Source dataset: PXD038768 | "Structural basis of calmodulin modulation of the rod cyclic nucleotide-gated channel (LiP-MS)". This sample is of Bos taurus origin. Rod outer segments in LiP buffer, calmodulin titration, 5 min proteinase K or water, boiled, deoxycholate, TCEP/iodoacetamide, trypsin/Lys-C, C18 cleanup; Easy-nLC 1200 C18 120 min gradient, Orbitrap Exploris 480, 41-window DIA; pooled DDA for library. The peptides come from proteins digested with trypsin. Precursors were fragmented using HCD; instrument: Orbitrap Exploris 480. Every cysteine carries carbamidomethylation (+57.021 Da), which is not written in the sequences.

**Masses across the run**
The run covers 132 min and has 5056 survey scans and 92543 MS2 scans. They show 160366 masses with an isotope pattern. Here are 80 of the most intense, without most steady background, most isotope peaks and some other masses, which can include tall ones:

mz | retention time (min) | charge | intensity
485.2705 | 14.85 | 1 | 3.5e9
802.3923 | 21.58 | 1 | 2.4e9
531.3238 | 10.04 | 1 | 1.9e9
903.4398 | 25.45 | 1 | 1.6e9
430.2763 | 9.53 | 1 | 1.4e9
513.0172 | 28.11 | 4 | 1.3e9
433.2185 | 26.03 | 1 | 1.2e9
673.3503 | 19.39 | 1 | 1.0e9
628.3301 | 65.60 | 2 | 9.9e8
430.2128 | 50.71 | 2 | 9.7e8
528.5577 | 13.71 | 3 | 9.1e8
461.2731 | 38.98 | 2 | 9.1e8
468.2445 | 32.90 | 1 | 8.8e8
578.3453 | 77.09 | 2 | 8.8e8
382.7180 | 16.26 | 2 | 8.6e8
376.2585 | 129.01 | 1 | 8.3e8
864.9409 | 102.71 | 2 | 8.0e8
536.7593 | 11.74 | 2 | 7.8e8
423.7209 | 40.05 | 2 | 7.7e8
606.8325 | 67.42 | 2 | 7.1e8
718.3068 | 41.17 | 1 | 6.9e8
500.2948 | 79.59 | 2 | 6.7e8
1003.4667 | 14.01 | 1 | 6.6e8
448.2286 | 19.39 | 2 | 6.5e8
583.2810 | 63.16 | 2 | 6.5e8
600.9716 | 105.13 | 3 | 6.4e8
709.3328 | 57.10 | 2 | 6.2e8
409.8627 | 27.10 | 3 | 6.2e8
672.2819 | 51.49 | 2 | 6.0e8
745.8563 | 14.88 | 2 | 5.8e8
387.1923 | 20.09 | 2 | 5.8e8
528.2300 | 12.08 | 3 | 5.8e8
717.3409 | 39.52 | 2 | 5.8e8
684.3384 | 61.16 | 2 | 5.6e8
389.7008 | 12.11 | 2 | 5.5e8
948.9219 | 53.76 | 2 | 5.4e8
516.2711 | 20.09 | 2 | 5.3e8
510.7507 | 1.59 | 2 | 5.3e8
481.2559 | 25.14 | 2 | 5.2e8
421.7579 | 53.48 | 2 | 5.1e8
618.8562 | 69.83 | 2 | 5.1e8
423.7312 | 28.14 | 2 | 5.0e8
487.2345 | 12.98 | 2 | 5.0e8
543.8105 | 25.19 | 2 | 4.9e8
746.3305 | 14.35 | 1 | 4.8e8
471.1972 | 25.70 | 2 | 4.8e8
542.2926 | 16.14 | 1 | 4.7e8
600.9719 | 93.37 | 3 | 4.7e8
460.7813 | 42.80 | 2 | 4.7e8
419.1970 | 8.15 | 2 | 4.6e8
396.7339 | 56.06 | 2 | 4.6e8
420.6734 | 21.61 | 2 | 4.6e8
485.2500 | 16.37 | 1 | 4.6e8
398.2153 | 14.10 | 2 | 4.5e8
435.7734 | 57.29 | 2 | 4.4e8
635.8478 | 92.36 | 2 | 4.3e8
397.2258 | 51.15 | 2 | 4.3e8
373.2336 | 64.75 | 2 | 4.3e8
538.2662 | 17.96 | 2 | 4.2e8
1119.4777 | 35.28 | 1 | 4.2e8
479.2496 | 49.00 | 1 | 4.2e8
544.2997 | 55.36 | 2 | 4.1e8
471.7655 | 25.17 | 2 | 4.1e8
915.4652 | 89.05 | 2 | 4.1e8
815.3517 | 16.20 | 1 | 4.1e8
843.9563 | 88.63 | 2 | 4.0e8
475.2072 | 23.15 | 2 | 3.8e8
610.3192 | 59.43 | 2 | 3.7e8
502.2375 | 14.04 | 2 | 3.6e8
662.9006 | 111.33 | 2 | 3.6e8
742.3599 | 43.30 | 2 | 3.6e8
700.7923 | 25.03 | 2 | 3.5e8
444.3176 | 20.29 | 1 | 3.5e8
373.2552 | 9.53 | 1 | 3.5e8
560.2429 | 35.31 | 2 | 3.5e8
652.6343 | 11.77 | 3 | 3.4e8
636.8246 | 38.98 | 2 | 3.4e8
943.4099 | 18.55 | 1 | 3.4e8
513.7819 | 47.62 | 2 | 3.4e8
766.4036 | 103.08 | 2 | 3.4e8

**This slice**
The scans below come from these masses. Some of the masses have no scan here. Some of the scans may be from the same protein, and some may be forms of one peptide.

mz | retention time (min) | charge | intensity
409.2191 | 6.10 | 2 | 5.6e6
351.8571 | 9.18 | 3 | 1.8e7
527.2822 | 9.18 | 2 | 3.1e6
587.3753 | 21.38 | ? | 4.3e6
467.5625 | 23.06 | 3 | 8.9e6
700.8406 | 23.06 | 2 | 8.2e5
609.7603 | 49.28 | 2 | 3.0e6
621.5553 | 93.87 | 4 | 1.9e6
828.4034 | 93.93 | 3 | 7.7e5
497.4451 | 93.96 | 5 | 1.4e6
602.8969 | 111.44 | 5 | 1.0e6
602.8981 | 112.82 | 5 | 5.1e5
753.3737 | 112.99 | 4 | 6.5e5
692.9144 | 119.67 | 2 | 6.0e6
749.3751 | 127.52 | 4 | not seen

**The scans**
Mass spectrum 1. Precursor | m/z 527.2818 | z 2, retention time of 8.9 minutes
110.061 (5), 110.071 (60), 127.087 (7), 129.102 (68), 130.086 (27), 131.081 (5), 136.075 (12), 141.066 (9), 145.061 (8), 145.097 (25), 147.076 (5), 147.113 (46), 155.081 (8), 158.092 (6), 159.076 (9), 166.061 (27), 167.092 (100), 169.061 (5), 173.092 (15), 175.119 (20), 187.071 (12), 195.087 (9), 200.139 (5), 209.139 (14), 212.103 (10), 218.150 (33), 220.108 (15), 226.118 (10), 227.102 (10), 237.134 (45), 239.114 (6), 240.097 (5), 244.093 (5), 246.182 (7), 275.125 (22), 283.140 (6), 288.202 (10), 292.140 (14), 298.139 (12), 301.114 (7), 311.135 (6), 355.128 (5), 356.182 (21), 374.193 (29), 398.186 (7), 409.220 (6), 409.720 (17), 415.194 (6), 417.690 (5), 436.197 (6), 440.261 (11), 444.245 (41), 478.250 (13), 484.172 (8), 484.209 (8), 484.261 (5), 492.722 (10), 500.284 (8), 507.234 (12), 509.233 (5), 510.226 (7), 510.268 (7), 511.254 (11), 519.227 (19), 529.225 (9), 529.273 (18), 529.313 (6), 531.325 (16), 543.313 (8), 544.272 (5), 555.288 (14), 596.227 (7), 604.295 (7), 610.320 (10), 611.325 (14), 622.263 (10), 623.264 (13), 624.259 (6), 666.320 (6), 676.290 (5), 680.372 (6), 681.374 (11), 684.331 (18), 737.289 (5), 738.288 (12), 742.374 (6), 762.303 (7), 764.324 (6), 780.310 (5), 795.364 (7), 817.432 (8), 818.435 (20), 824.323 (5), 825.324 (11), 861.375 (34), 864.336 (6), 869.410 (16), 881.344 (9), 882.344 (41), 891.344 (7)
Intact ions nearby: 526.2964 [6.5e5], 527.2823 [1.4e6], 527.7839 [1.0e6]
Possible identities:
#1 VHHHVPEAK (very strong)
From: Retinal-specific phospholipid-transporting ATPase ABCA4 (ABCA4, F1MWM0)
Marked peaks: y1 at 147.11; y2 at 218.15; y4 at 444.25; y5 at 543.31; y6 at 680.37; y7 at 817.43; y7²⁺ at 409.22; b2 at 237.13; b3 at 374.19; b4 at 511.25; b5 at 610.32; y1-H2O at 129.10; y1-NH3 at 130.09; y2-H2O at 200.14; b3-H2O at 356.18; a2 at 209.14; PEA internal at 298.14; imm(H) at 110.07

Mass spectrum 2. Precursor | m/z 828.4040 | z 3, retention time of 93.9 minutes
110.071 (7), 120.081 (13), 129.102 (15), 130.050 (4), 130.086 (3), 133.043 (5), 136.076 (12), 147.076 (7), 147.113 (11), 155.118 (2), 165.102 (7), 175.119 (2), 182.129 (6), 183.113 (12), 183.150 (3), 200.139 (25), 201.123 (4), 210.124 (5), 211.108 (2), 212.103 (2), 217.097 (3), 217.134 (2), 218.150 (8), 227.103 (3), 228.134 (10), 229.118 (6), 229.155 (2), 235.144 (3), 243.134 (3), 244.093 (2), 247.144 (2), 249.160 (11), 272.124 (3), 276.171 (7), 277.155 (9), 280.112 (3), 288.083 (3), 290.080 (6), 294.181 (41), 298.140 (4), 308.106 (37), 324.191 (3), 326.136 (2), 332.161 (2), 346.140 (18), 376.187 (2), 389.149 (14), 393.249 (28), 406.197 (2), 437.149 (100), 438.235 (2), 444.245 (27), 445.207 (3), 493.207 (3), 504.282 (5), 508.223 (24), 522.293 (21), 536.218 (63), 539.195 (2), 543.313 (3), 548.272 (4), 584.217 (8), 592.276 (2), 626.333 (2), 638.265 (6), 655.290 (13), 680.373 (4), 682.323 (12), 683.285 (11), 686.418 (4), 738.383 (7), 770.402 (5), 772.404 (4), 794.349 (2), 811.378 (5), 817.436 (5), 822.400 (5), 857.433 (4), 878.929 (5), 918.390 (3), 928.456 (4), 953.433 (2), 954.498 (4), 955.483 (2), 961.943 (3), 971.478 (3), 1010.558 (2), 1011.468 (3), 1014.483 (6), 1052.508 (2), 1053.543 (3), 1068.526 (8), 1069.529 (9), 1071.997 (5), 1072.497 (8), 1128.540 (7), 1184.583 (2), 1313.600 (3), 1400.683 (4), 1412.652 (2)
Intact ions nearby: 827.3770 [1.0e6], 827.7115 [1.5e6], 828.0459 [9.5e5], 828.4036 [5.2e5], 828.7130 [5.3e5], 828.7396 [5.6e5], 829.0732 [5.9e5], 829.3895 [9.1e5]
Compared with scan 1, this peptide measures about 1429.64 Da heavier. Recurring here: that scan's y1, y2, y4, y5, y6 and y7.
Possible identities:
#1 QVLDGDVNELTDMVHHHVPEAK (very strong)
From: Retinal-specific phospholipid-transporting ATPase ABCA4 (ABCA4, F1MWM0)
Marked peaks: y1 at 147.11; y2 at 218.15; y4 at 444.25; y5 at 543.31; y6 at 680.37; y7 at 817.44; y8 at 954.50; y12 at 1400.68; y15²⁺ at 878.93; y16²⁺ at 928.46; y18²⁺ at 1014.48; y19²⁺ at 1072.00; y20²⁺ at 1128.54; b2 at 228.13; b11 at 1184.58; y1-H2O at 129.10; y1-NH3 at 130.09; y2-NH3 at 201.12; b2-H2O at 210.12; b2-NH3 at 211.11; b3-NH3 at 324.19; b4-H2O at 438.24; b17-H2O²⁺ at 961.94; a2 at 200.14; precursor-H2O³⁺ at 822.40; GDV internal at 272.12; DGD internal at 288.08; PEA internal at 298.14; imm(H) at 110.07; y19²⁺ 13C at 1072.50

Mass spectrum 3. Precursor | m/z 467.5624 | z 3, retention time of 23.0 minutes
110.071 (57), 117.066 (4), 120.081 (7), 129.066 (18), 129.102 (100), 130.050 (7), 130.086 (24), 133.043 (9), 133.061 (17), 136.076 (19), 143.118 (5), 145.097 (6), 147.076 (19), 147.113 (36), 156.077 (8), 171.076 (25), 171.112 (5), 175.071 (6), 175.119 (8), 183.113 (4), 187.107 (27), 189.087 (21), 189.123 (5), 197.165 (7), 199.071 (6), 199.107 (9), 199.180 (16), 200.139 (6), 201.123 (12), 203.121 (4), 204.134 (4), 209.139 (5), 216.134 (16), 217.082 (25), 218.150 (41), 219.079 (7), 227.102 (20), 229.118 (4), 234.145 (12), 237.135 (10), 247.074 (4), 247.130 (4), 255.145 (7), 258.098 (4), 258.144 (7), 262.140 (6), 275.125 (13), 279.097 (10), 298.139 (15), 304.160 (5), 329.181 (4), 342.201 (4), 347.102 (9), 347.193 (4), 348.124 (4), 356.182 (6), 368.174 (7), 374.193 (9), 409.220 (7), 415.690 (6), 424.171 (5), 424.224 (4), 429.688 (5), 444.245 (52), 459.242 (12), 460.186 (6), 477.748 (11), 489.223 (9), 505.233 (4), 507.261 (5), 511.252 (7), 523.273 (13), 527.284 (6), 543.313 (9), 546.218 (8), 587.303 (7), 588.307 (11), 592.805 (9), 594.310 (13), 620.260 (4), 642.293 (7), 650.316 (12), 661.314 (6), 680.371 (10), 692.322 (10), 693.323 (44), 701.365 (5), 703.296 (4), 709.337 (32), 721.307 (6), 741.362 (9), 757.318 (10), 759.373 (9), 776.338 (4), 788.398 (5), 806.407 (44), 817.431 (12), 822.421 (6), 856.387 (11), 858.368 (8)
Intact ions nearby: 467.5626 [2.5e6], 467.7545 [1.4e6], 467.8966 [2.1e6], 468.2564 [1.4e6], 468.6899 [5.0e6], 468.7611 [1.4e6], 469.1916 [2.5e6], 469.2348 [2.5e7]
Compared with scan 1, this peptide measures about 347.12 Da heavier. Shared peaks include scan 1's y1, y2, y4, y5, y6, y7 and y7²⁺. Moved by the same mass: that scan's b3 to 721.31 (b6 here), b4 to 858.37 (b7 here).
Possible identities:
#1 TDMVHHHVPEAK (very strong)
From: Retinal-specific phospholipid-transporting ATPase ABCA4 (ABCA4, F1MWM0)
Marked peaks: y1 at 147.11; y2 at 218.15; y3 at 347.19; y4 at 444.25; y5 at 543.31; y6 at 680.37; y7 at 817.43; y7²⁺ at 409.22; y8²⁺ at 477.75; y9²⁺ at 527.28; y10²⁺ at 592.81; y11²⁺ at 650.32; b2 at 217.08; b3 at 348.12; b6 at 721.31; b7 at 858.37; b7²⁺ at 429.69; y1-H2O at 129.10; y1-NH3 at 130.09; y2-H2O at 200.14; y2-NH3 at 201.12; y3-H2O at 329.18; b2-H2O at 199.07; b6-H2O at 703.30; a2 at 189.09; PEA internal at 298.14; MVH internal at 368.17; VHH internal at 374.19; MVHH internal at 505.23; VHHH internal at 511.25; imm(H) at 110.07

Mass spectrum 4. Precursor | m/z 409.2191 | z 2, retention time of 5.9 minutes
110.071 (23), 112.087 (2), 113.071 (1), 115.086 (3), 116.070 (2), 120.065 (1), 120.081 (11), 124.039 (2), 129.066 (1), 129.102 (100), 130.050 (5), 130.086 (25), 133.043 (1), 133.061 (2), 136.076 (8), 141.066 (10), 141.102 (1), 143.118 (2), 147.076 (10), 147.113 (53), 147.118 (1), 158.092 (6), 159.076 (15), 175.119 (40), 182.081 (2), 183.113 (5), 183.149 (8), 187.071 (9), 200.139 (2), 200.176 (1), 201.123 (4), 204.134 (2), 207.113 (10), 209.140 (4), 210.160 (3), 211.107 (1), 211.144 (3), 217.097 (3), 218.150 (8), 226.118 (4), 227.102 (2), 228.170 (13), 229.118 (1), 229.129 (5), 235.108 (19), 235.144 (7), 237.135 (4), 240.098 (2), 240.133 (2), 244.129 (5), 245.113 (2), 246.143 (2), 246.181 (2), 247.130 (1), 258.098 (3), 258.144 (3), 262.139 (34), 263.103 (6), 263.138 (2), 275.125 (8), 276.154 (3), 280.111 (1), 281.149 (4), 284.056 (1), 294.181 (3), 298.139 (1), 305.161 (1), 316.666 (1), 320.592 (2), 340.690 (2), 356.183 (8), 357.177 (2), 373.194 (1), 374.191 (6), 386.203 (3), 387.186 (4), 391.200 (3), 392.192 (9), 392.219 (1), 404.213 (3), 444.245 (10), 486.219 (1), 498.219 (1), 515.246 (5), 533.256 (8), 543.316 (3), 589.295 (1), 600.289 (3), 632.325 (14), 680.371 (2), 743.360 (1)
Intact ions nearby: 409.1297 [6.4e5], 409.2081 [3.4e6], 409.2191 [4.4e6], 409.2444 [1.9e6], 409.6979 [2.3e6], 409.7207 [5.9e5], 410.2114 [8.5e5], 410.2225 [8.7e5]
Relative to scan 1, this peptide measures about 236.13 Da lighter. Recurring here: that scan's y1, y2, y4, y5 and y6. Shifted by that mass: that scan's b4 to 275.13 (b2 here), b5 to 374.19 (b3 here).
Possible identities:
#1 HHVPEAK (strong)
From: Retinal-specific phospholipid-transporting ATPase ABCA4 (ABCA4, F1MWM0)
Marked peaks: y1 at 147.11; y2 at 218.15; y4 at 444.25; y5 at 543.32; y6 at 680.37; y6²⁺ at 340.69; b2 at 275.13; b3 at 374.19; b5 at 600.29; y1-H2O at 129.10; y1-NH3 at 130.09; y2-H2O at 200.14; y2-NH3 at 201.12; b3-H2O at 356.18; a2 at 247.13; PEA internal at 298.14; imm(H) at 110.07

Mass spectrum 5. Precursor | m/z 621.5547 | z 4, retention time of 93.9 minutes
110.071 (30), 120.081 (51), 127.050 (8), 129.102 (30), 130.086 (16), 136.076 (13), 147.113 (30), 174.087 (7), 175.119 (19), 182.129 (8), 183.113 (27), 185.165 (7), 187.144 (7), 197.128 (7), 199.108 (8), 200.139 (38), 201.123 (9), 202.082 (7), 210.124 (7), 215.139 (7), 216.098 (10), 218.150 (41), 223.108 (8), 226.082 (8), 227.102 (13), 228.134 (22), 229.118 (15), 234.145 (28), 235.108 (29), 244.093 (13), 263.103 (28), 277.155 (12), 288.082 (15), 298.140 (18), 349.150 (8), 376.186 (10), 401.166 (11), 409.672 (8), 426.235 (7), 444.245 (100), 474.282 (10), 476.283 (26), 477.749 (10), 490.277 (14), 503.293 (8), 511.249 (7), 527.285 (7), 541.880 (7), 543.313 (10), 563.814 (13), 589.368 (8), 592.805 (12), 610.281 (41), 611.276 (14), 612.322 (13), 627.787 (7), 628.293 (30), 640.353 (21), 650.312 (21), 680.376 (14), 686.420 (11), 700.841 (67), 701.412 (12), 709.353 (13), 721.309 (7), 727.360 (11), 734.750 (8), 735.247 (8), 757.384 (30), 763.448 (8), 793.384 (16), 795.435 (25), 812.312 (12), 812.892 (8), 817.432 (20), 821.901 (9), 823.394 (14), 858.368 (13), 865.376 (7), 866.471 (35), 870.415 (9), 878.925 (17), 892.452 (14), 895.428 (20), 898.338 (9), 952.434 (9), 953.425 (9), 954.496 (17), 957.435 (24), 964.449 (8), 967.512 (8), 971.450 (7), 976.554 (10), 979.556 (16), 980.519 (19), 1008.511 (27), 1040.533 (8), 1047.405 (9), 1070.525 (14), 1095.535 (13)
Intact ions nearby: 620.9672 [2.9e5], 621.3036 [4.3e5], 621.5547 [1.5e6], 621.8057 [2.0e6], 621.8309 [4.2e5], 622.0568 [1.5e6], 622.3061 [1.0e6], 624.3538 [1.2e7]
Same neutral mass as scan 2, in a different charge state and at about the same time. Shared peaks include scan 2's y1, y2, y4, y5, y6, y7, y8 and y15²⁺.
Possible identities:
#1 QVLDGDVNELTDMVHHHVPEAK (very strong)
From: Retinal-specific phospholipid-transporting ATPase ABCA4 (ABCA4, F1MWM0)
Marked peaks: y1 at 147.11; y2 at 218.15; y4 at 444.25; y5 at 543.31; y6 at 680.38; y7 at 817.43; y8 at 954.50; y8²⁺ at 477.75; y9²⁺ at 527.29; y10²⁺ at 592.81; y11²⁺ at 650.31; y12²⁺ at 700.84; y13²⁺ at 757.38; y14²⁺ at 821.90; y15²⁺ at 878.93; b2 at 228.13; b6 at 628.29; b7 at 727.36; y1-H2O at 129.10; y1-NH3 at 130.09; y2-NH3 at 201.12; y4-H2O at 426.24; y14-H2O²⁺ at 812.89; y15-NH3²⁺ at 870.42; b2-H2O at 210.12; b6-H2O at 610.28; b7-H2O at 709.35; b8-H2O at 823.39; b9-H2O at 952.43; b9-NH3 at 953.43; a2 at 200.14; LT-CO internal at 187.14; VP internal at 197.13; PE-CO internal at 199.11; LT internal at 215.14; NE-CO internal at 216.10; NE-H2O internal at 226.08; PE internal at 227.10; LD internal at 229.12; NE internal at 244.09; DGD internal at 288.08; PEA internal at 298.14; LDGD internal at 401.17; VHHH internal at 511.25; imm(H) at 110.07

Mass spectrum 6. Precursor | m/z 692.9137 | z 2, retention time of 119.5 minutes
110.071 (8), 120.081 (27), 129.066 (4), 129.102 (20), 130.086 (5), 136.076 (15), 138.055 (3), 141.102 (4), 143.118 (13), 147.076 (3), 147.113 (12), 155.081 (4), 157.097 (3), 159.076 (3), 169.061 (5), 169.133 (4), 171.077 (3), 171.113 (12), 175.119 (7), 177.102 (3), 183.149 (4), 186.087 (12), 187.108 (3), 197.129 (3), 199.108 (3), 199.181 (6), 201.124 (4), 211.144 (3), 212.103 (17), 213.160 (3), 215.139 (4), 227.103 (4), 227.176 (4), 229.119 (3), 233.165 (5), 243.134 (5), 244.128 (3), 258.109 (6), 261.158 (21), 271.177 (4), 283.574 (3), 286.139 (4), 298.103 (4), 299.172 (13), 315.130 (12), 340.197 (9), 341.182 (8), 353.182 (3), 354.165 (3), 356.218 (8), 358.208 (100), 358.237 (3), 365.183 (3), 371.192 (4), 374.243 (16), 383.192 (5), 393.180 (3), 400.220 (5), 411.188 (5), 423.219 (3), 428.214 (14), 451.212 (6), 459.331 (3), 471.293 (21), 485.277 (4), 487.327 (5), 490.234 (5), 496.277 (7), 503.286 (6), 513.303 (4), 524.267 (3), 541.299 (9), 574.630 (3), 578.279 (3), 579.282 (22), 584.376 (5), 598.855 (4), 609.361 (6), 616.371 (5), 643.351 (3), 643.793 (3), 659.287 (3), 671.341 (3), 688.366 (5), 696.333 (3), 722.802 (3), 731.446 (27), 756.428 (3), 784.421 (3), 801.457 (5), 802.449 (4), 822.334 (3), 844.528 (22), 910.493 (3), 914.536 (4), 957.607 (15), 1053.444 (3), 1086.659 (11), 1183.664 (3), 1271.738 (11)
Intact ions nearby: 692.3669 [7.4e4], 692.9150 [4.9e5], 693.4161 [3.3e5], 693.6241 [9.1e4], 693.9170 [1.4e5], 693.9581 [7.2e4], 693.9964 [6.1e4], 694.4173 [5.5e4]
Possible identities:
#1 IGQELIFLLPNK (very strong)
From: Retinal-specific phospholipid-transporting ATPase ABCA4 (ABCA4, F1MWM0)
Marked peaks: y1 at 147.11; y2 at 261.16; y3 at 358.21; y4 at 471.29; y5 at 584.38; y6 at 731.45; y7 at 844.53; y8 at 957.61; y9 at 1086.66; y11 at 1271.74; b2 at 171.11; b3 at 299.17; b4 at 428.21; b5 at 541.30; b7 at 801.46; b8 at 914.54; y1-H2O at 129.10; y1-NH3 at 130.09; y2-NH3 at 244.13; y3-H2O at 340.20; y3-NH3 at 341.18; y10-H2O²⁺ at 598.86; b4-NH3 at 411.19; b5-NH3 at 524.27; b7-NH3 at 784.42; a2 at 143.12; a3 at 271.18; a4 at 400.22; a5 at 513.30; LP-CO internal at 183.15; GQ internal at 186.09; LI-CO internal at 199.18; LP internal at 211.14; PN internal at 212.10; EL-CO internal at 215.14; LI internal at 227.18; EL internal at 243.13; QE internal at 258.11; GQE internal at 315.13; QEL-H2O internal at 353.18; ELI internal at 356.22; QEL internal at 371.19; LIF internal at 374.24; LIFL internal at 487.33; ELIF internal at 503.29; imm(F) at 120.08

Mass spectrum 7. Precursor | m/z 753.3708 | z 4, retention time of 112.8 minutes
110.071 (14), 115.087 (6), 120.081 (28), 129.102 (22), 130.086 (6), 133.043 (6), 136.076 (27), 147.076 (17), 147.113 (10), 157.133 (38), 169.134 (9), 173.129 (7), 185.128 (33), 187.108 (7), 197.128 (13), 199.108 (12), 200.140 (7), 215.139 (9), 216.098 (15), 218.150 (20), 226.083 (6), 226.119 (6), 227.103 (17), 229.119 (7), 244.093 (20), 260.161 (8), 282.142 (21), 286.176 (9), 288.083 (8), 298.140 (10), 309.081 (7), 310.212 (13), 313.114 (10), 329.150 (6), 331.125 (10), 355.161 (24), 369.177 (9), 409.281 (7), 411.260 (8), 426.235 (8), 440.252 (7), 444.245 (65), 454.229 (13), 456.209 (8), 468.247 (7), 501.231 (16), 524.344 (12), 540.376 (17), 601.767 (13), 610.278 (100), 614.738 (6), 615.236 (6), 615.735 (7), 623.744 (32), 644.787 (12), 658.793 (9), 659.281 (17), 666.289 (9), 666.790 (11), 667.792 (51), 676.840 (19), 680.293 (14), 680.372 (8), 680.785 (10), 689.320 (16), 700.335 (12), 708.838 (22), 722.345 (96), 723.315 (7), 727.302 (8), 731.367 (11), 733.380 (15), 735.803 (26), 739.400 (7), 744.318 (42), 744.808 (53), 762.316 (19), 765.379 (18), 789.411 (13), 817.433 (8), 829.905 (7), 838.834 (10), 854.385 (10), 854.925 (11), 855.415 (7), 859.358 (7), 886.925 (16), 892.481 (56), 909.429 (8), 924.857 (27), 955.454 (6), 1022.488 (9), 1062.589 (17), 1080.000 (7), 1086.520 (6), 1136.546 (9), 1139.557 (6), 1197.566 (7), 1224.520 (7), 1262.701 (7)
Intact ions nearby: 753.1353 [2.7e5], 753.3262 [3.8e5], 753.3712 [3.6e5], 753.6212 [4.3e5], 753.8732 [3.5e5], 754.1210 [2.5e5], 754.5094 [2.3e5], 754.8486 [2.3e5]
Relative to scan 2, this peptide measures about 527.26 Da heavier. Recurring here: that scan's y1, y2, y4, y6 and y7.
Possible identities:
#1 AITPEQVLDGDVNELTDM(+15.99)VHHHVPEAK (very strong)
From: Retinal-specific phospholipid-transporting ATPase ABCA4 (ABCA4, F1MWM0)
Marked peaks: y1 at 147.11; y2 at 218.15; y4 at 444.25; y6 at 680.37; y7 at 817.43; y12²⁺ at 708.84; y13²⁺ at 765.38; y14²⁺ at 829.91; y15²⁺ at 886.93; y18²⁺ at 1022.49; y19²⁺ at 1080.00; y20²⁺ at 1136.55; b2 at 185.13; b3 at 286.18; b7 at 739.40; b11 at 1139.56; b26³⁺ at 955.45; y1-H2O at 129.10; y1-NH3 at 130.09; y2-H2O at 200.14; y4-H2O at 426.24; y12-CH4SO²⁺ at 676.84; y13-CH4SO²⁺ at 733.38; y15-CH4SO²⁺ at 854.93; a2 at 157.13; DGD internal at 288.08; PEA internal at 298.14; PEQ internal at 355.16; PEQV internal at 454.23; TPEQ internal at 456.21; imm(H) at 110.07

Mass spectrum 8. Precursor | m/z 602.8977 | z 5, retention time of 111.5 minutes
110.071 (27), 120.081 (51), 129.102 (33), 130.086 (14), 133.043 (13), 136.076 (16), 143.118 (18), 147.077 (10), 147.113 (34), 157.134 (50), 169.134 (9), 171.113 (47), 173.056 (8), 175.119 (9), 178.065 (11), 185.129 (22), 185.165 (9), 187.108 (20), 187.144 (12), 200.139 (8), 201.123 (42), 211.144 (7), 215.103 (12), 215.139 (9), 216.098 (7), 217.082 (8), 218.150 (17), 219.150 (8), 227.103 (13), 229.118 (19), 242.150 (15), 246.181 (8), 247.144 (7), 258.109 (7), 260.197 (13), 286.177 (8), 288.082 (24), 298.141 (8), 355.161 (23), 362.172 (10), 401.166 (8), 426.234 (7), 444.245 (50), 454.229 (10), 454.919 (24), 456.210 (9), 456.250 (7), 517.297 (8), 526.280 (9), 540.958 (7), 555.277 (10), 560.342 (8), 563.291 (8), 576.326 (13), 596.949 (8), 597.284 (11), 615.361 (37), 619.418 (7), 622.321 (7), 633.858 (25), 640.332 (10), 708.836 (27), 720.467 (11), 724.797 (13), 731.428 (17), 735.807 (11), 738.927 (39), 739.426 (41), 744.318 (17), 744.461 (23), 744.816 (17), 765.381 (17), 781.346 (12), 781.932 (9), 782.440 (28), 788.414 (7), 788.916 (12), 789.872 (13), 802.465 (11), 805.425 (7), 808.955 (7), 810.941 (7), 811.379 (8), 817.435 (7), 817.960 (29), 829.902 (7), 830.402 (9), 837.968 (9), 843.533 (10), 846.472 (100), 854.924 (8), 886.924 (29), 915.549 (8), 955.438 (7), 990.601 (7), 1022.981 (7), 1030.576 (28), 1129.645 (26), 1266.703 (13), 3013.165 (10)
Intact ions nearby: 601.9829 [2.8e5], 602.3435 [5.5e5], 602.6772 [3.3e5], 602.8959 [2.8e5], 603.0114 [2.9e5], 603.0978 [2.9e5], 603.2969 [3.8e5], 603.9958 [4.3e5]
The same neutral mass as scan 7, in a different charge state. Recurring here: that scan's y1, y2, y4, y7, y12²⁺, y13²⁺, y14²⁺ and y15²⁺.
Possible identities:
#1 AITPEQVLDGDVNELTDM(+15.99)VHHHVPEAK (strong)
From: Retinal-specific phospholipid-transporting ATPase ABCA4 (ABCA4, F1MWM0)
Marked peaks: y1 at 147.11; y2 at 218.15; y4 at 444.25; y7 at 817.44; y12²⁺ at 708.84; y13²⁺ at 765.38; y14²⁺ at 829.90; y15²⁺ at 886.92; b2 at 185.13; b3 at 286.18; b6 at 640.33; y1-H2O at 129.10; y1-NH3 at 130.09; y2-H2O at 200.14; y2-NH3 at 201.12; y4-H2O at 426.23; y15-CH4SO²⁺ at 854.92; b6-H2O at 622.32; a2 at 157.13; DGD internal at 288.08; PEA internal at 298.14; PEQ internal at 355.16; LDGD internal at 401.17; PEQV internal at 454.23; TPEQ internal at 456.21; imm(H) at 110.07; y14²⁺ 13C at 830.40

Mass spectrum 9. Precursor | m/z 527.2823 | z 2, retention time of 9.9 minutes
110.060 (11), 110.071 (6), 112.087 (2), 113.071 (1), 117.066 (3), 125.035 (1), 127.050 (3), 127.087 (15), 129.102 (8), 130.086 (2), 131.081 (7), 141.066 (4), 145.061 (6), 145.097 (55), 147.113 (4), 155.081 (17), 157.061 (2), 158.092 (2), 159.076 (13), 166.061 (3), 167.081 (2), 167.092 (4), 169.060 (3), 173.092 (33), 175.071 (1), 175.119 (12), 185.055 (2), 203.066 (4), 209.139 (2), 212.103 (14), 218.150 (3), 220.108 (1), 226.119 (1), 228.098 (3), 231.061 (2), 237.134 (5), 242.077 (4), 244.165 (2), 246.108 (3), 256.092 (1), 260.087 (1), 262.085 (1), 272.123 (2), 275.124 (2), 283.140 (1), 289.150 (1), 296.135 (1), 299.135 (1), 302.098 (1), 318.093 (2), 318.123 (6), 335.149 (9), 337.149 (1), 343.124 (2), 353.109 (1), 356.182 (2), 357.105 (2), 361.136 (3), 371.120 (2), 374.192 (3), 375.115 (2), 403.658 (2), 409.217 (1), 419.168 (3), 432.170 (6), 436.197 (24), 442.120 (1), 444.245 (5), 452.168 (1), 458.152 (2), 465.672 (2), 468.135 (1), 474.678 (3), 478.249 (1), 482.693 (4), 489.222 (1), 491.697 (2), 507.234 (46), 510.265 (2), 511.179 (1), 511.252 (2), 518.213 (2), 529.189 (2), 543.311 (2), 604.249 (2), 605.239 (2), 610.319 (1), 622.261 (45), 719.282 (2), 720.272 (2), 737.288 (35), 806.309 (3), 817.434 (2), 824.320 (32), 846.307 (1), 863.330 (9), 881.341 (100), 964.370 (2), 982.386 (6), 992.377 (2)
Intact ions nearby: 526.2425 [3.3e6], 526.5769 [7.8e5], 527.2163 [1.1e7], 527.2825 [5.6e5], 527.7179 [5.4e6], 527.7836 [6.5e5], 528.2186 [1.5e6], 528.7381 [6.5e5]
The same precursor as scan 1. Shared peaks include scan 1's b4, b5, y1, y2, y4, y5, y7 and y7²⁺.
Possible identities:
#1 VHHHVPEAK (moderate)
From: Retinal-specific phospholipid-transporting ATPase ABCA4 (ABCA4, F1MWM0), if the peptide is right
Marked peaks: y1 at 147.11; y2 at 218.15; y4 at 444.25; y5 at 543.31; y7 at 817.43; y7²⁺ at 409.22; b2 at 237.13; b3 at 374.19; b4 at 511.25; b5 at 610.32; y1-H2O at 129.10; y1-NH3 at 130.09; b3-H2O at 356.18; a2 at 209.14; imm(H) at 110.07

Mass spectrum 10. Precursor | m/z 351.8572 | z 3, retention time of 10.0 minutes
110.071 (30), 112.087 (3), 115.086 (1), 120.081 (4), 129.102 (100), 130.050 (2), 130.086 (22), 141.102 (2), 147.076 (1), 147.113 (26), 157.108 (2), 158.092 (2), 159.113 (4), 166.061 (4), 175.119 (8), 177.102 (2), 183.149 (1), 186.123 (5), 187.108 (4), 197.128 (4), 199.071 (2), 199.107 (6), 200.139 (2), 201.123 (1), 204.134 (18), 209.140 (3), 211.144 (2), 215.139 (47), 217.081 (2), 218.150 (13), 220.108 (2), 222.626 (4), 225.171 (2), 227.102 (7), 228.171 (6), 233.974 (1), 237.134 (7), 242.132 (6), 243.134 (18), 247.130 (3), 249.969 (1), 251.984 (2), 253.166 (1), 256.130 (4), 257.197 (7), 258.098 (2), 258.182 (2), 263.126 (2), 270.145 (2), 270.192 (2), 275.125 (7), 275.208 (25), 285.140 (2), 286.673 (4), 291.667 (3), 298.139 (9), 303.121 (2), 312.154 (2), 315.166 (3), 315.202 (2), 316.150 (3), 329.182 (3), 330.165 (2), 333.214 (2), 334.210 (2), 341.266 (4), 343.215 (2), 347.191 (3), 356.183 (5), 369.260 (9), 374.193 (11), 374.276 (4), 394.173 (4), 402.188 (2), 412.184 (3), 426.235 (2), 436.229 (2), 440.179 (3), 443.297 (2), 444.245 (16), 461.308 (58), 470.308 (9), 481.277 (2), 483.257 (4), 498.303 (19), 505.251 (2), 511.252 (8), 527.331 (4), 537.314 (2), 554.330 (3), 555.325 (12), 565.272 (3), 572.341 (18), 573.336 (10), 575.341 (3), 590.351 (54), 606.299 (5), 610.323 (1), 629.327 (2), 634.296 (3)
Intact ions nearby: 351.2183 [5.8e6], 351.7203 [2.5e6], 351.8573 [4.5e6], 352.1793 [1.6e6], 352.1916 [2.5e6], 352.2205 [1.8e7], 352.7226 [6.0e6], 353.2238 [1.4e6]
Same neutral mass as scan 1, in a different charge state. The peaks in common include scan 1's b2, b3, b4, b5, y1, y2 and y4.
Possible identities:
#1 VHHHVPEAK (very strong)
From: Retinal-specific phospholipid-transporting ATPase ABCA4 (ABCA4, F1MWM0)
Marked peaks: y1 at 147.11; y2 at 218.15; y3 at 347.19; y4 at 444.25; y4²⁺ at 222.63; b2 at 237.13; b3 at 374.19; b4 at 511.25; b4²⁺ at 256.13; b5 at 610.32; y1-H2O at 129.10; y1-NH3 at 130.09; y2-H2O at 200.14; y2-NH3 at 201.12; y3-H2O at 329.18; y3-NH3 at 330.17; y4-H2O at 426.24; b3-H2O at 356.18; a2 at 209.14; a4 at 483.26; PEA internal at 298.14; HHH internal at 412.18; imm(H) at 110.07

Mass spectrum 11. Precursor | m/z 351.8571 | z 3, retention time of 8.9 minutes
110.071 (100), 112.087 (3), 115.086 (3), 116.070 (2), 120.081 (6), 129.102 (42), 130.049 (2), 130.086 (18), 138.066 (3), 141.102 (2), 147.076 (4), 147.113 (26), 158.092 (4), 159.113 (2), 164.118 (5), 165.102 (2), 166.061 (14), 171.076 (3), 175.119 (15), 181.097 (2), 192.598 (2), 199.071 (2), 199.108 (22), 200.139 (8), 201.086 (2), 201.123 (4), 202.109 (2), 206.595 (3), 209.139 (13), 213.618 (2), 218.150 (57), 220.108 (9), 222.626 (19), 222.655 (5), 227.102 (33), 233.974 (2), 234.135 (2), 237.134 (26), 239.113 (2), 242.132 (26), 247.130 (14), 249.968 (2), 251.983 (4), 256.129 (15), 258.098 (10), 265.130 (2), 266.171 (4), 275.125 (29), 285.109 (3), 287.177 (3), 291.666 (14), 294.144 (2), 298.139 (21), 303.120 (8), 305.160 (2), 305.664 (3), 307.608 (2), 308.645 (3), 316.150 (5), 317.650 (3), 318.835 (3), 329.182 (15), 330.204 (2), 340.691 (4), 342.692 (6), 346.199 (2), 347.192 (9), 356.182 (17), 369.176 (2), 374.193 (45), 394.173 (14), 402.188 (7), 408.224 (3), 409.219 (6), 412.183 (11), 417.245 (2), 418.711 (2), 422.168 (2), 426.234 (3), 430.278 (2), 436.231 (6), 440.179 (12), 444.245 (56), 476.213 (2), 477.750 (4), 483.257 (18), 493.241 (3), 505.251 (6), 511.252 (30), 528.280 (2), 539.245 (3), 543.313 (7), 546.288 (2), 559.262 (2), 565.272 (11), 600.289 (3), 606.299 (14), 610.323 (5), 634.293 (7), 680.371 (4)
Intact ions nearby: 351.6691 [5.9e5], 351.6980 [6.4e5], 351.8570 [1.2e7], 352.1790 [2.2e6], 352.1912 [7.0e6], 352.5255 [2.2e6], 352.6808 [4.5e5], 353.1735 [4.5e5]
The same precursor as scan 10. Shared peaks include scan 10's b4, b4²⁺, b5, y1, y2, y3, y4 and y4²⁺.
Possible identities:
#1 VHHHVPEAK (very strong)
From: Retinal-specific phospholipid-transporting ATPase ABCA4 (ABCA4, F1MWM0)
Marked peaks: y1 at 147.11; y2 at 218.15; y3 at 347.19; y4 at 444.25; y4²⁺ at 222.63; y5 at 543.31; y6 at 680.37; y6²⁺ at 340.69; y7²⁺ at 409.22; y8²⁺ at 477.75; y8³⁺ at 318.84; b2 at 237.13; b3 at 374.19; b4 at 511.25; b4²⁺ at 256.13; b5 at 610.32; b5²⁺ at 305.66; b7²⁺ at 418.71; y1-H2O at 129.10; y1-NH3 at 130.09; y2-H2O at 200.14; y2-NH3 at 201.12; y3-H2O at 329.18; y4-H2O at 426.23; y4-H2O²⁺ at 213.62; b3-H2O at 356.18; b4-H2O at 493.24; a2 at 209.14; a3 at 346.20; a4 at 483.26; PE-CO internal at 199.11; EA internal at 201.09; PE internal at 227.10; HH-CO internal at 247.13; HH internal at 275.13; PEA internal at 298.14; HHH internal at 412.18; imm(H) at 110.07

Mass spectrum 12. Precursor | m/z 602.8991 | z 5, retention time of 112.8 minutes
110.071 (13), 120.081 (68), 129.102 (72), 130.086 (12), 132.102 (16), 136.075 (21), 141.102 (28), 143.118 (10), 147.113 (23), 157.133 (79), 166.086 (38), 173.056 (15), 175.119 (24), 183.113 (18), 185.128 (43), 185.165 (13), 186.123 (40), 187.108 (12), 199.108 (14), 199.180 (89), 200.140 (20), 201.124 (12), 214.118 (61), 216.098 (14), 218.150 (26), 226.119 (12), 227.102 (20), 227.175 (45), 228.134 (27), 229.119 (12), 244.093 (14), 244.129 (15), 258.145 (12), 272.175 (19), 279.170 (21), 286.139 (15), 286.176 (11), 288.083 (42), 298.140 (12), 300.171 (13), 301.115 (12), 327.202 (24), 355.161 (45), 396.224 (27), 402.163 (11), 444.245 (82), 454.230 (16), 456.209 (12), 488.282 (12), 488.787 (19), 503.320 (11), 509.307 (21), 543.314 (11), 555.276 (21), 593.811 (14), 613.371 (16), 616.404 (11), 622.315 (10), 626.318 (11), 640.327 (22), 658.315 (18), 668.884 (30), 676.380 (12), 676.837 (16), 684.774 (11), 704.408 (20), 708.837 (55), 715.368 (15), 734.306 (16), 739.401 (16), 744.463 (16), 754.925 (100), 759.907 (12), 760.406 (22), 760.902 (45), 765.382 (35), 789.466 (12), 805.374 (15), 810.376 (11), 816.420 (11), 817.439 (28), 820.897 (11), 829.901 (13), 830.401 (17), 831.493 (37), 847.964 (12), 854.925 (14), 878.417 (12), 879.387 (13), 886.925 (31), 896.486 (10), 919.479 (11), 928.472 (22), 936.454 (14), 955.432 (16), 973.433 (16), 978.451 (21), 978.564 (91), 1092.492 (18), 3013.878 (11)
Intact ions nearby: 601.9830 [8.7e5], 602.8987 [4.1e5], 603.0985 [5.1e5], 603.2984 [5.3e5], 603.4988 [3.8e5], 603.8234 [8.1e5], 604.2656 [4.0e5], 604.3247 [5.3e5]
Same neutral mass as scan 7, at another charge and at about the same time. The peaks in common include scan 7's y1, y2, y4, y7, y12²⁺, y13²⁺, y14²⁺ and y15²⁺.
Possible identities:
#1 AITPEQVLDGDVNELTDM(+15.99)VHHHVPEAK (very strong)
From: Retinal-specific phospholipid-transporting ATPase ABCA4 (ABCA4, F1MWM0)
Marked peaks: y1 at 147.11; y2 at 218.15; y4 at 444.25; y5 at 543.31; y7 at 817.44; y11²⁺ at 658.32; y12²⁺ at 708.84; y13²⁺ at 765.38; y14²⁺ at 829.90; y15²⁺ at 886.93; y16²⁺ at 936.45; b2 at 185.13; b3 at 286.18; b6 at 640.33; b7 at 739.40; y1-H2O at 129.10; y1-NH3 at 130.09; y2-H2O at 200.14; y2-NH3 at 201.12; y11-CH4SO²⁺ at 626.32; y12-CH4SO²⁺ at 676.84; y14-H2O²⁺ at 820.90; y15-CH4SO²⁺ at 854.93; y15-NH3²⁺ at 878.42; b6-H2O at 622.32; a2 at 157.13; LDG internal at 286.14; DGD internal at 288.08; PEA internal at 298.14; PEQ internal at 355.16; PEQV internal at 454.23; TPEQ internal at 456.21; imm(H) at 110.07; y14²⁺ 13C at 830.40

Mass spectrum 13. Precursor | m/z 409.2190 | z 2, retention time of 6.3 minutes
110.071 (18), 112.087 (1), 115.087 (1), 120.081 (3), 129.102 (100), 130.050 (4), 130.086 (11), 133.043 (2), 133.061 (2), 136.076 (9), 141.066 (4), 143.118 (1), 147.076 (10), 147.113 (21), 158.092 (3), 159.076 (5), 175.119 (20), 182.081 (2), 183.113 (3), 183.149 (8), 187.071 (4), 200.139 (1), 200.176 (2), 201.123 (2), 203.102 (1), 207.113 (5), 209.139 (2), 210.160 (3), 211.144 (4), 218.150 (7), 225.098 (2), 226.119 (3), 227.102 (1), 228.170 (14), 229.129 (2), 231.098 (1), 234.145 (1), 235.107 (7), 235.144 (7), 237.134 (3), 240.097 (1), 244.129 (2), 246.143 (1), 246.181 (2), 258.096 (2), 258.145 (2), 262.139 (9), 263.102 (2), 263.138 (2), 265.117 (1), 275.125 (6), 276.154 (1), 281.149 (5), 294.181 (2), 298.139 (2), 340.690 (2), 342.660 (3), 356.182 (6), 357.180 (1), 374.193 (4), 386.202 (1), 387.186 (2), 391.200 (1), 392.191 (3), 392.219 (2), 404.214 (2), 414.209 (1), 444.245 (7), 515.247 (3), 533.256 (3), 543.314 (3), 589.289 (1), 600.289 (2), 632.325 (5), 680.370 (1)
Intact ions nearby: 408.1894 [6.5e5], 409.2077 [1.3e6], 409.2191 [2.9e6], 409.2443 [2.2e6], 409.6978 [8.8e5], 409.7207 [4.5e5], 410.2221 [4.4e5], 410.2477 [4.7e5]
The same precursor as scan 4 and at about the same time. Recurring here: scan 4's b3, b5, y1, y2, y4, y5, y6 and y6²⁺.
Possible identities:
#1 HHVPEAK (strong)
From: Retinal-specific phospholipid-transporting ATPase ABCA4 (ABCA4, F1MWM0)
Marked peaks: y1 at 147.11; y2 at 218.15; y4 at 444.25; y5 at 543.31; y6 at 680.37; y6²⁺ at 340.69; b2 at 275.13; b3 at 374.19; b5 at 600.29; y1-H2O at 129.10; y1-NH3 at 130.09; y2-H2O at 200.14; y2-NH3 at 201.12; b3-H2O at 356.18; PEA internal at 298.14; imm(H) at 110.07

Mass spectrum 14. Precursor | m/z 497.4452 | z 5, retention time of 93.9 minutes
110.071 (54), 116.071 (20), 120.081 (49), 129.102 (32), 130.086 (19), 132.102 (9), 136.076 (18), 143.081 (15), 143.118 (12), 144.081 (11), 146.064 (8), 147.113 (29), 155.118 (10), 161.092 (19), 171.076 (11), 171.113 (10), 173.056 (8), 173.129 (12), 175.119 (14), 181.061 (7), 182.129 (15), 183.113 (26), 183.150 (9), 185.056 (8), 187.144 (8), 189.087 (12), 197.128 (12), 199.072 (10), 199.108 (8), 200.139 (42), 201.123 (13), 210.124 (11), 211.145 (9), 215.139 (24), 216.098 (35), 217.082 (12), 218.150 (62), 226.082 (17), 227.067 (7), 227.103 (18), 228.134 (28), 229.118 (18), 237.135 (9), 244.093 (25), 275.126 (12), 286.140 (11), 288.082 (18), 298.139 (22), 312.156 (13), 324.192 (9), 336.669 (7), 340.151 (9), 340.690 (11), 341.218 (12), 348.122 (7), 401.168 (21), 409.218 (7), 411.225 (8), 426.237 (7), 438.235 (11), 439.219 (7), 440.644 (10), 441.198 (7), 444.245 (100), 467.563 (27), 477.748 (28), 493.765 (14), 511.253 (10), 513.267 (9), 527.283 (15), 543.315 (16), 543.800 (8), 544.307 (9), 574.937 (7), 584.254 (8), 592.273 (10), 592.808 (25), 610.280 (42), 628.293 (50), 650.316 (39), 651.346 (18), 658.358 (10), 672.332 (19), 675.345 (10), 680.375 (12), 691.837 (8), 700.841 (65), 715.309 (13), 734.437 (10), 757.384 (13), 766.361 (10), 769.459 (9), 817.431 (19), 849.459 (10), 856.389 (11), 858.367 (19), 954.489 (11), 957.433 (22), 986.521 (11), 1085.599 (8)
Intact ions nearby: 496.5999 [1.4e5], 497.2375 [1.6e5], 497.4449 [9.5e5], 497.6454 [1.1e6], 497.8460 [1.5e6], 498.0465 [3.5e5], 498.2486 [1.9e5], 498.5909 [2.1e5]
The same neutral mass as scan 5, at another charge and at about the same time. Recurring here: scan 5's y7, y8, y8²⁺, y9²⁺, y10²⁺, y11²⁺, y12²⁺ and y13²⁺.
Possible identities:
#1 QVLDGDVNELTDMVHHHVPEAK (very strong)
From: Retinal-specific phospholipid-transporting ATPase ABCA4 (ABCA4, F1MWM0)
Marked peaks: y1 at 147.11; y2 at 218.15; y4 at 444.25; y5 at 543.32; y6 at 680.38; y6²⁺ at 340.69; y7 at 817.43; y7²⁺ at 409.22; y8 at 954.49; y8²⁺ at 477.75; y9²⁺ at 527.28; y10²⁺ at 592.81; y11²⁺ at 650.32; y12²⁺ at 700.84; y12³⁺ at 467.56; y13²⁺ at 757.38; b2 at 228.13; b3 at 341.22; b5 at 513.27; b6 at 628.29; y1-H2O at 129.10; y1-NH3 at 130.09; y2-NH3 at 201.12; y4-H2O at 426.24; y12-H2O²⁺ at 691.84; b2-H2O at 210.12; b3-NH3 at 324.19; b4-H2O at 438.24; b4-NH3 at 439.22; b6-H2O at 610.28; a2 at 200.14; DG internal at 173.06; LT-CO internal at 187.14; TD-CO internal at 189.09; VP internal at 197.13; TD-H2O internal at 199.07; PE-CO internal at 199.11; LT internal at 215.14; NE-CO internal at 216.10; TD internal at 217.08; NE-H2O internal at 226.08; PE internal at 227.10; LD internal at 229.12; VH internal at 237.14; NE internal at 244.09; HH internal at 275.13; LDG internal at 286.14; DGD internal at 288.08; PEA internal at 298.14; TDM internal at 348.12; LDGD internal at 401.17; VHHH internal at 511.25; imm(H) at 110.07

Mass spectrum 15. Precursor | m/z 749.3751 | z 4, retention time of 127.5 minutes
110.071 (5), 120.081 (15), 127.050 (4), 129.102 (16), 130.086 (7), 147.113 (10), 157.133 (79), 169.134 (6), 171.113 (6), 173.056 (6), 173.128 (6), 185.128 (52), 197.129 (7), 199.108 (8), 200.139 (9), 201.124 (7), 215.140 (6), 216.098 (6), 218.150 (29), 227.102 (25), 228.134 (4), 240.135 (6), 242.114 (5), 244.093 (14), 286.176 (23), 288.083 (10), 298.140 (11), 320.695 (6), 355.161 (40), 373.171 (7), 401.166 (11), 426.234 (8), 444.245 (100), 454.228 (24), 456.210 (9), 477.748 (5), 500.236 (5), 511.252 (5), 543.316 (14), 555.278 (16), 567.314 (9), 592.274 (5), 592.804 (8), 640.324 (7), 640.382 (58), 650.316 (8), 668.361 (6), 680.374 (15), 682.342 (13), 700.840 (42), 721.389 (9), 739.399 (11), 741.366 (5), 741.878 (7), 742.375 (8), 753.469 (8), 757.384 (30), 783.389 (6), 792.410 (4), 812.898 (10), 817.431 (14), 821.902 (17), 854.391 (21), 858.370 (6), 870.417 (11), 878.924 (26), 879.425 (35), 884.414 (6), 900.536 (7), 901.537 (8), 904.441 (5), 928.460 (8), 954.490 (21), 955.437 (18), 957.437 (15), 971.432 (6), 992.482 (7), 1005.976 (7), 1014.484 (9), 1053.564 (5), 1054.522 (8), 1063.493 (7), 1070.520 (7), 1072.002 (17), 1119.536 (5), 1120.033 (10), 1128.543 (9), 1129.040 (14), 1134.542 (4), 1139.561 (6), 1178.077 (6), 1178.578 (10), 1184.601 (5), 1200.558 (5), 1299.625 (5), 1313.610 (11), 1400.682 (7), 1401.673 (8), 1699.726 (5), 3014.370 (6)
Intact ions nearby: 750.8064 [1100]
Relative to scan 8, this peptide measures about 15.98 Da lighter. The peaks in common include that scan's b2, b3, b6, y1, y2, y4 and y7. Moved by the same mass, divided by the ion's charge: scan 8's y12²⁺ to 700.84, y13²⁺ to 757.38, y14²⁺ to 821.90, y15²⁺ to 878.92.
Possible identities:
#1 AITPEQVLDGDVNELTDMVHHHVPEAK (strong)
From: Retinal-specific phospholipid-transporting ATPase ABCA4 (ABCA4, F1MWM0)
Marked peaks: y1 at 147.11; y2 at 218.15; y4 at 444.25; y5 at 543.32; y6 at 680.37; y7 at 817.43; y8 at 954.49; y8²⁺ at 477.75; y9 at 1053.56; y10 at 1184.60; y10²⁺ at 592.80; y11 at 1299.63; y11²⁺ at 650.32; y12 at 1400.68; y12²⁺ at 700.84; y13²⁺ at 757.38; y14²⁺ at 821.90; y15²⁺ at 878.92; y16²⁺ at 928.46; y18²⁺ at 1014.48; y19²⁺ at 1072.00; y20²⁺ at 1128.54; y21²⁺ at 1178.08; b2 at 185.13; b3 at 286.18; b6 at 640.32; b7 at 739.40; b11 at 1139.56; y1-H2O at 129.10; y1-NH3 at 130.09; y2-H2O at 200.14; y2-NH3 at 201.12; y4-H2O at 426.23; y14-H2O²⁺ at 812.90; y15-NH3²⁺ at 870.42; y18-NH3²⁺ at 1005.98; y19-NH3²⁺ at 1063.49; y20-H2O²⁺ at 1119.54; y20-NH3²⁺ at 1120.03; b7-H2O at 721.39; a2 at 157.13; VP-CO internal at 169.13; TP-CO internal at 171.11; DG internal at 173.06; VP internal at 197.13; TP internal at 199.11; IT internal at 215.14; NE-CO internal at 216.10; PE internal at 227.10; QV internal at 228.13; NE internal at 244.09; DGD internal at 288.08; PEA internal at 298.14; PEQ internal at 355.16; LDGD internal at 401.17; PEQV internal at 454.23; TPEQ internal at 456.21; VHHH internal at 511.25; PEQVL internal at 567.31; PEQVLD internal at 682.34; imm(H) at 110.07; y15²⁺ 13C at 879.43; y20²⁺ 13C at 1129.04; y21²⁺ 13C at 1178.58

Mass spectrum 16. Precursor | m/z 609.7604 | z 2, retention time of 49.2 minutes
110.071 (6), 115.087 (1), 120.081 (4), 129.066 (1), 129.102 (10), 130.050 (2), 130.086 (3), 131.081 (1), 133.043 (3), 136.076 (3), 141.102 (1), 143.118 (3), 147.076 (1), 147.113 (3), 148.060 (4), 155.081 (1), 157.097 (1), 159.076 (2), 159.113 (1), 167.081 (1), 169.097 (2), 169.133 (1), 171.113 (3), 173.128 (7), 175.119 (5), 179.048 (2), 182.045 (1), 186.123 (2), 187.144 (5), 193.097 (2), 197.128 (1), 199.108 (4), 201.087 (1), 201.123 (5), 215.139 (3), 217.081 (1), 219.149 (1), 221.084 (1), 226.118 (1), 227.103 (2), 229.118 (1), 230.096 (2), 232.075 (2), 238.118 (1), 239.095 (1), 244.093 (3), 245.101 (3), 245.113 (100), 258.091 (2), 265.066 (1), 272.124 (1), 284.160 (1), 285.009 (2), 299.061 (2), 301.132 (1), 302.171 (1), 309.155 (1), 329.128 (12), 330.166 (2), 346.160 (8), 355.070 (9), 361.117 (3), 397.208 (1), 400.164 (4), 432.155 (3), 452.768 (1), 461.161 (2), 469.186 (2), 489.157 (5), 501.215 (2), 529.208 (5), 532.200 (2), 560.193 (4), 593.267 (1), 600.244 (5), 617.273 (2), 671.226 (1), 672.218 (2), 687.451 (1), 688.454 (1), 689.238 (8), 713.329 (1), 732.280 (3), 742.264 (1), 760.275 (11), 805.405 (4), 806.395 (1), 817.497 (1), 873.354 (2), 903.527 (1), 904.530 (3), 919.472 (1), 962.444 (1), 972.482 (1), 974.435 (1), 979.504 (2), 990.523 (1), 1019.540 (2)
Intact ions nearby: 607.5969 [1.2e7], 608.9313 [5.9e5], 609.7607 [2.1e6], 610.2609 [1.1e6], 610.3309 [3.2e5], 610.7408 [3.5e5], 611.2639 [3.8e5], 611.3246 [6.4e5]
Possible identities:
#1 CPACAEAITPE (very strong)
From: Retinal-specific phospholipid-transporting ATPase ABCA4 (ABCA4, F1MWM0)
Marked peaks: y1 at 148.06; y2 at 245.11; y3 at 346.16; b2 at 258.09; b3 at 329.13; b4 at 489.16; b5 at 560.19; b6 at 689.24; b7 at 760.28; b8 at 873.35; y1-H2O at 130.05; y2-H2O at 227.10; b6-H2O at 671.23; b7-H2O at 742.26; a1 at 133.04; a2 at 230.10; a3 at 301.13; a4 at 461.16; a5 at 532.20; a7 at 732.28; PA-CO internal at 141.10; PA internal at 169.10; TP-CO internal at 171.11; IT-CO internal at 187.14; IT-H2O internal at 197.13; TP internal at 199.11; AE internal at 201.09; IT internal at 215.14; AC internal at 232.08; AEA internal at 272.12; CAE internal at 361.12; PACA internal at 400.16; ACAE internal at 432.16; PACAE internal at 529.21; PACAEA internal at 600.24

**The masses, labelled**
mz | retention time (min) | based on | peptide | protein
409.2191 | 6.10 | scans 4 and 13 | HHVPEAK | ABCA4
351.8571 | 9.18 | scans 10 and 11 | VHHHVPEAK | ABCA4
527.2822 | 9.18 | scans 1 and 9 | VHHHVPEAK | ABCA4
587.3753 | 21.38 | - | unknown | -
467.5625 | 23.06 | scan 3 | TDMVHHHVPEAK | ABCA4
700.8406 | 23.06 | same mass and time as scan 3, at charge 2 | TDMVHHHVPEAK | ABCA4
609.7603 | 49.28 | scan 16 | CPACAEAITPE | ABCA4
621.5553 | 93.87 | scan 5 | QVLDGDVNELTDMVHHHVPEAK | ABCA4
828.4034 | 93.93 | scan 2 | QVLDGDVNELTDMVHHHVPEAK | ABCA4
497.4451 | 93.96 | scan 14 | QVLDGDVNELTDMVHHHVPEAK | ABCA4
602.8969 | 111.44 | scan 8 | AITPEQVLDGDVNELTDM(+15.99)VHHHVPEAK | ABCA4
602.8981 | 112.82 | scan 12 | AITPEQVLDGDVNELTDM(+15.99)VHHHVPEAK | ABCA4
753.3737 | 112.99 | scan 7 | AITPEQVLDGDVNELTDM(+15.99)VHHHVPEAK | ABCA4
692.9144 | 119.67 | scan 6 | IGQELIFLLPNK | ABCA4
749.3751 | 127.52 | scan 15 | AITPEQVLDGDVNELTDMVHHHVPEAK | ABCA4

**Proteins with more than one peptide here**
- Scans 1, 2, 3, 4, 5, 6, 7, 8, 10, 11, 12, 13, 14, 15 and 16: 7 peptides of Retinal-specific phospholipid-transporting ATPase ABCA4 (ABCA4, F1MWM0). These scans cover residues 1188-1220 and 1225-1236 of its 2281 residues. Scan 9 may belong here too.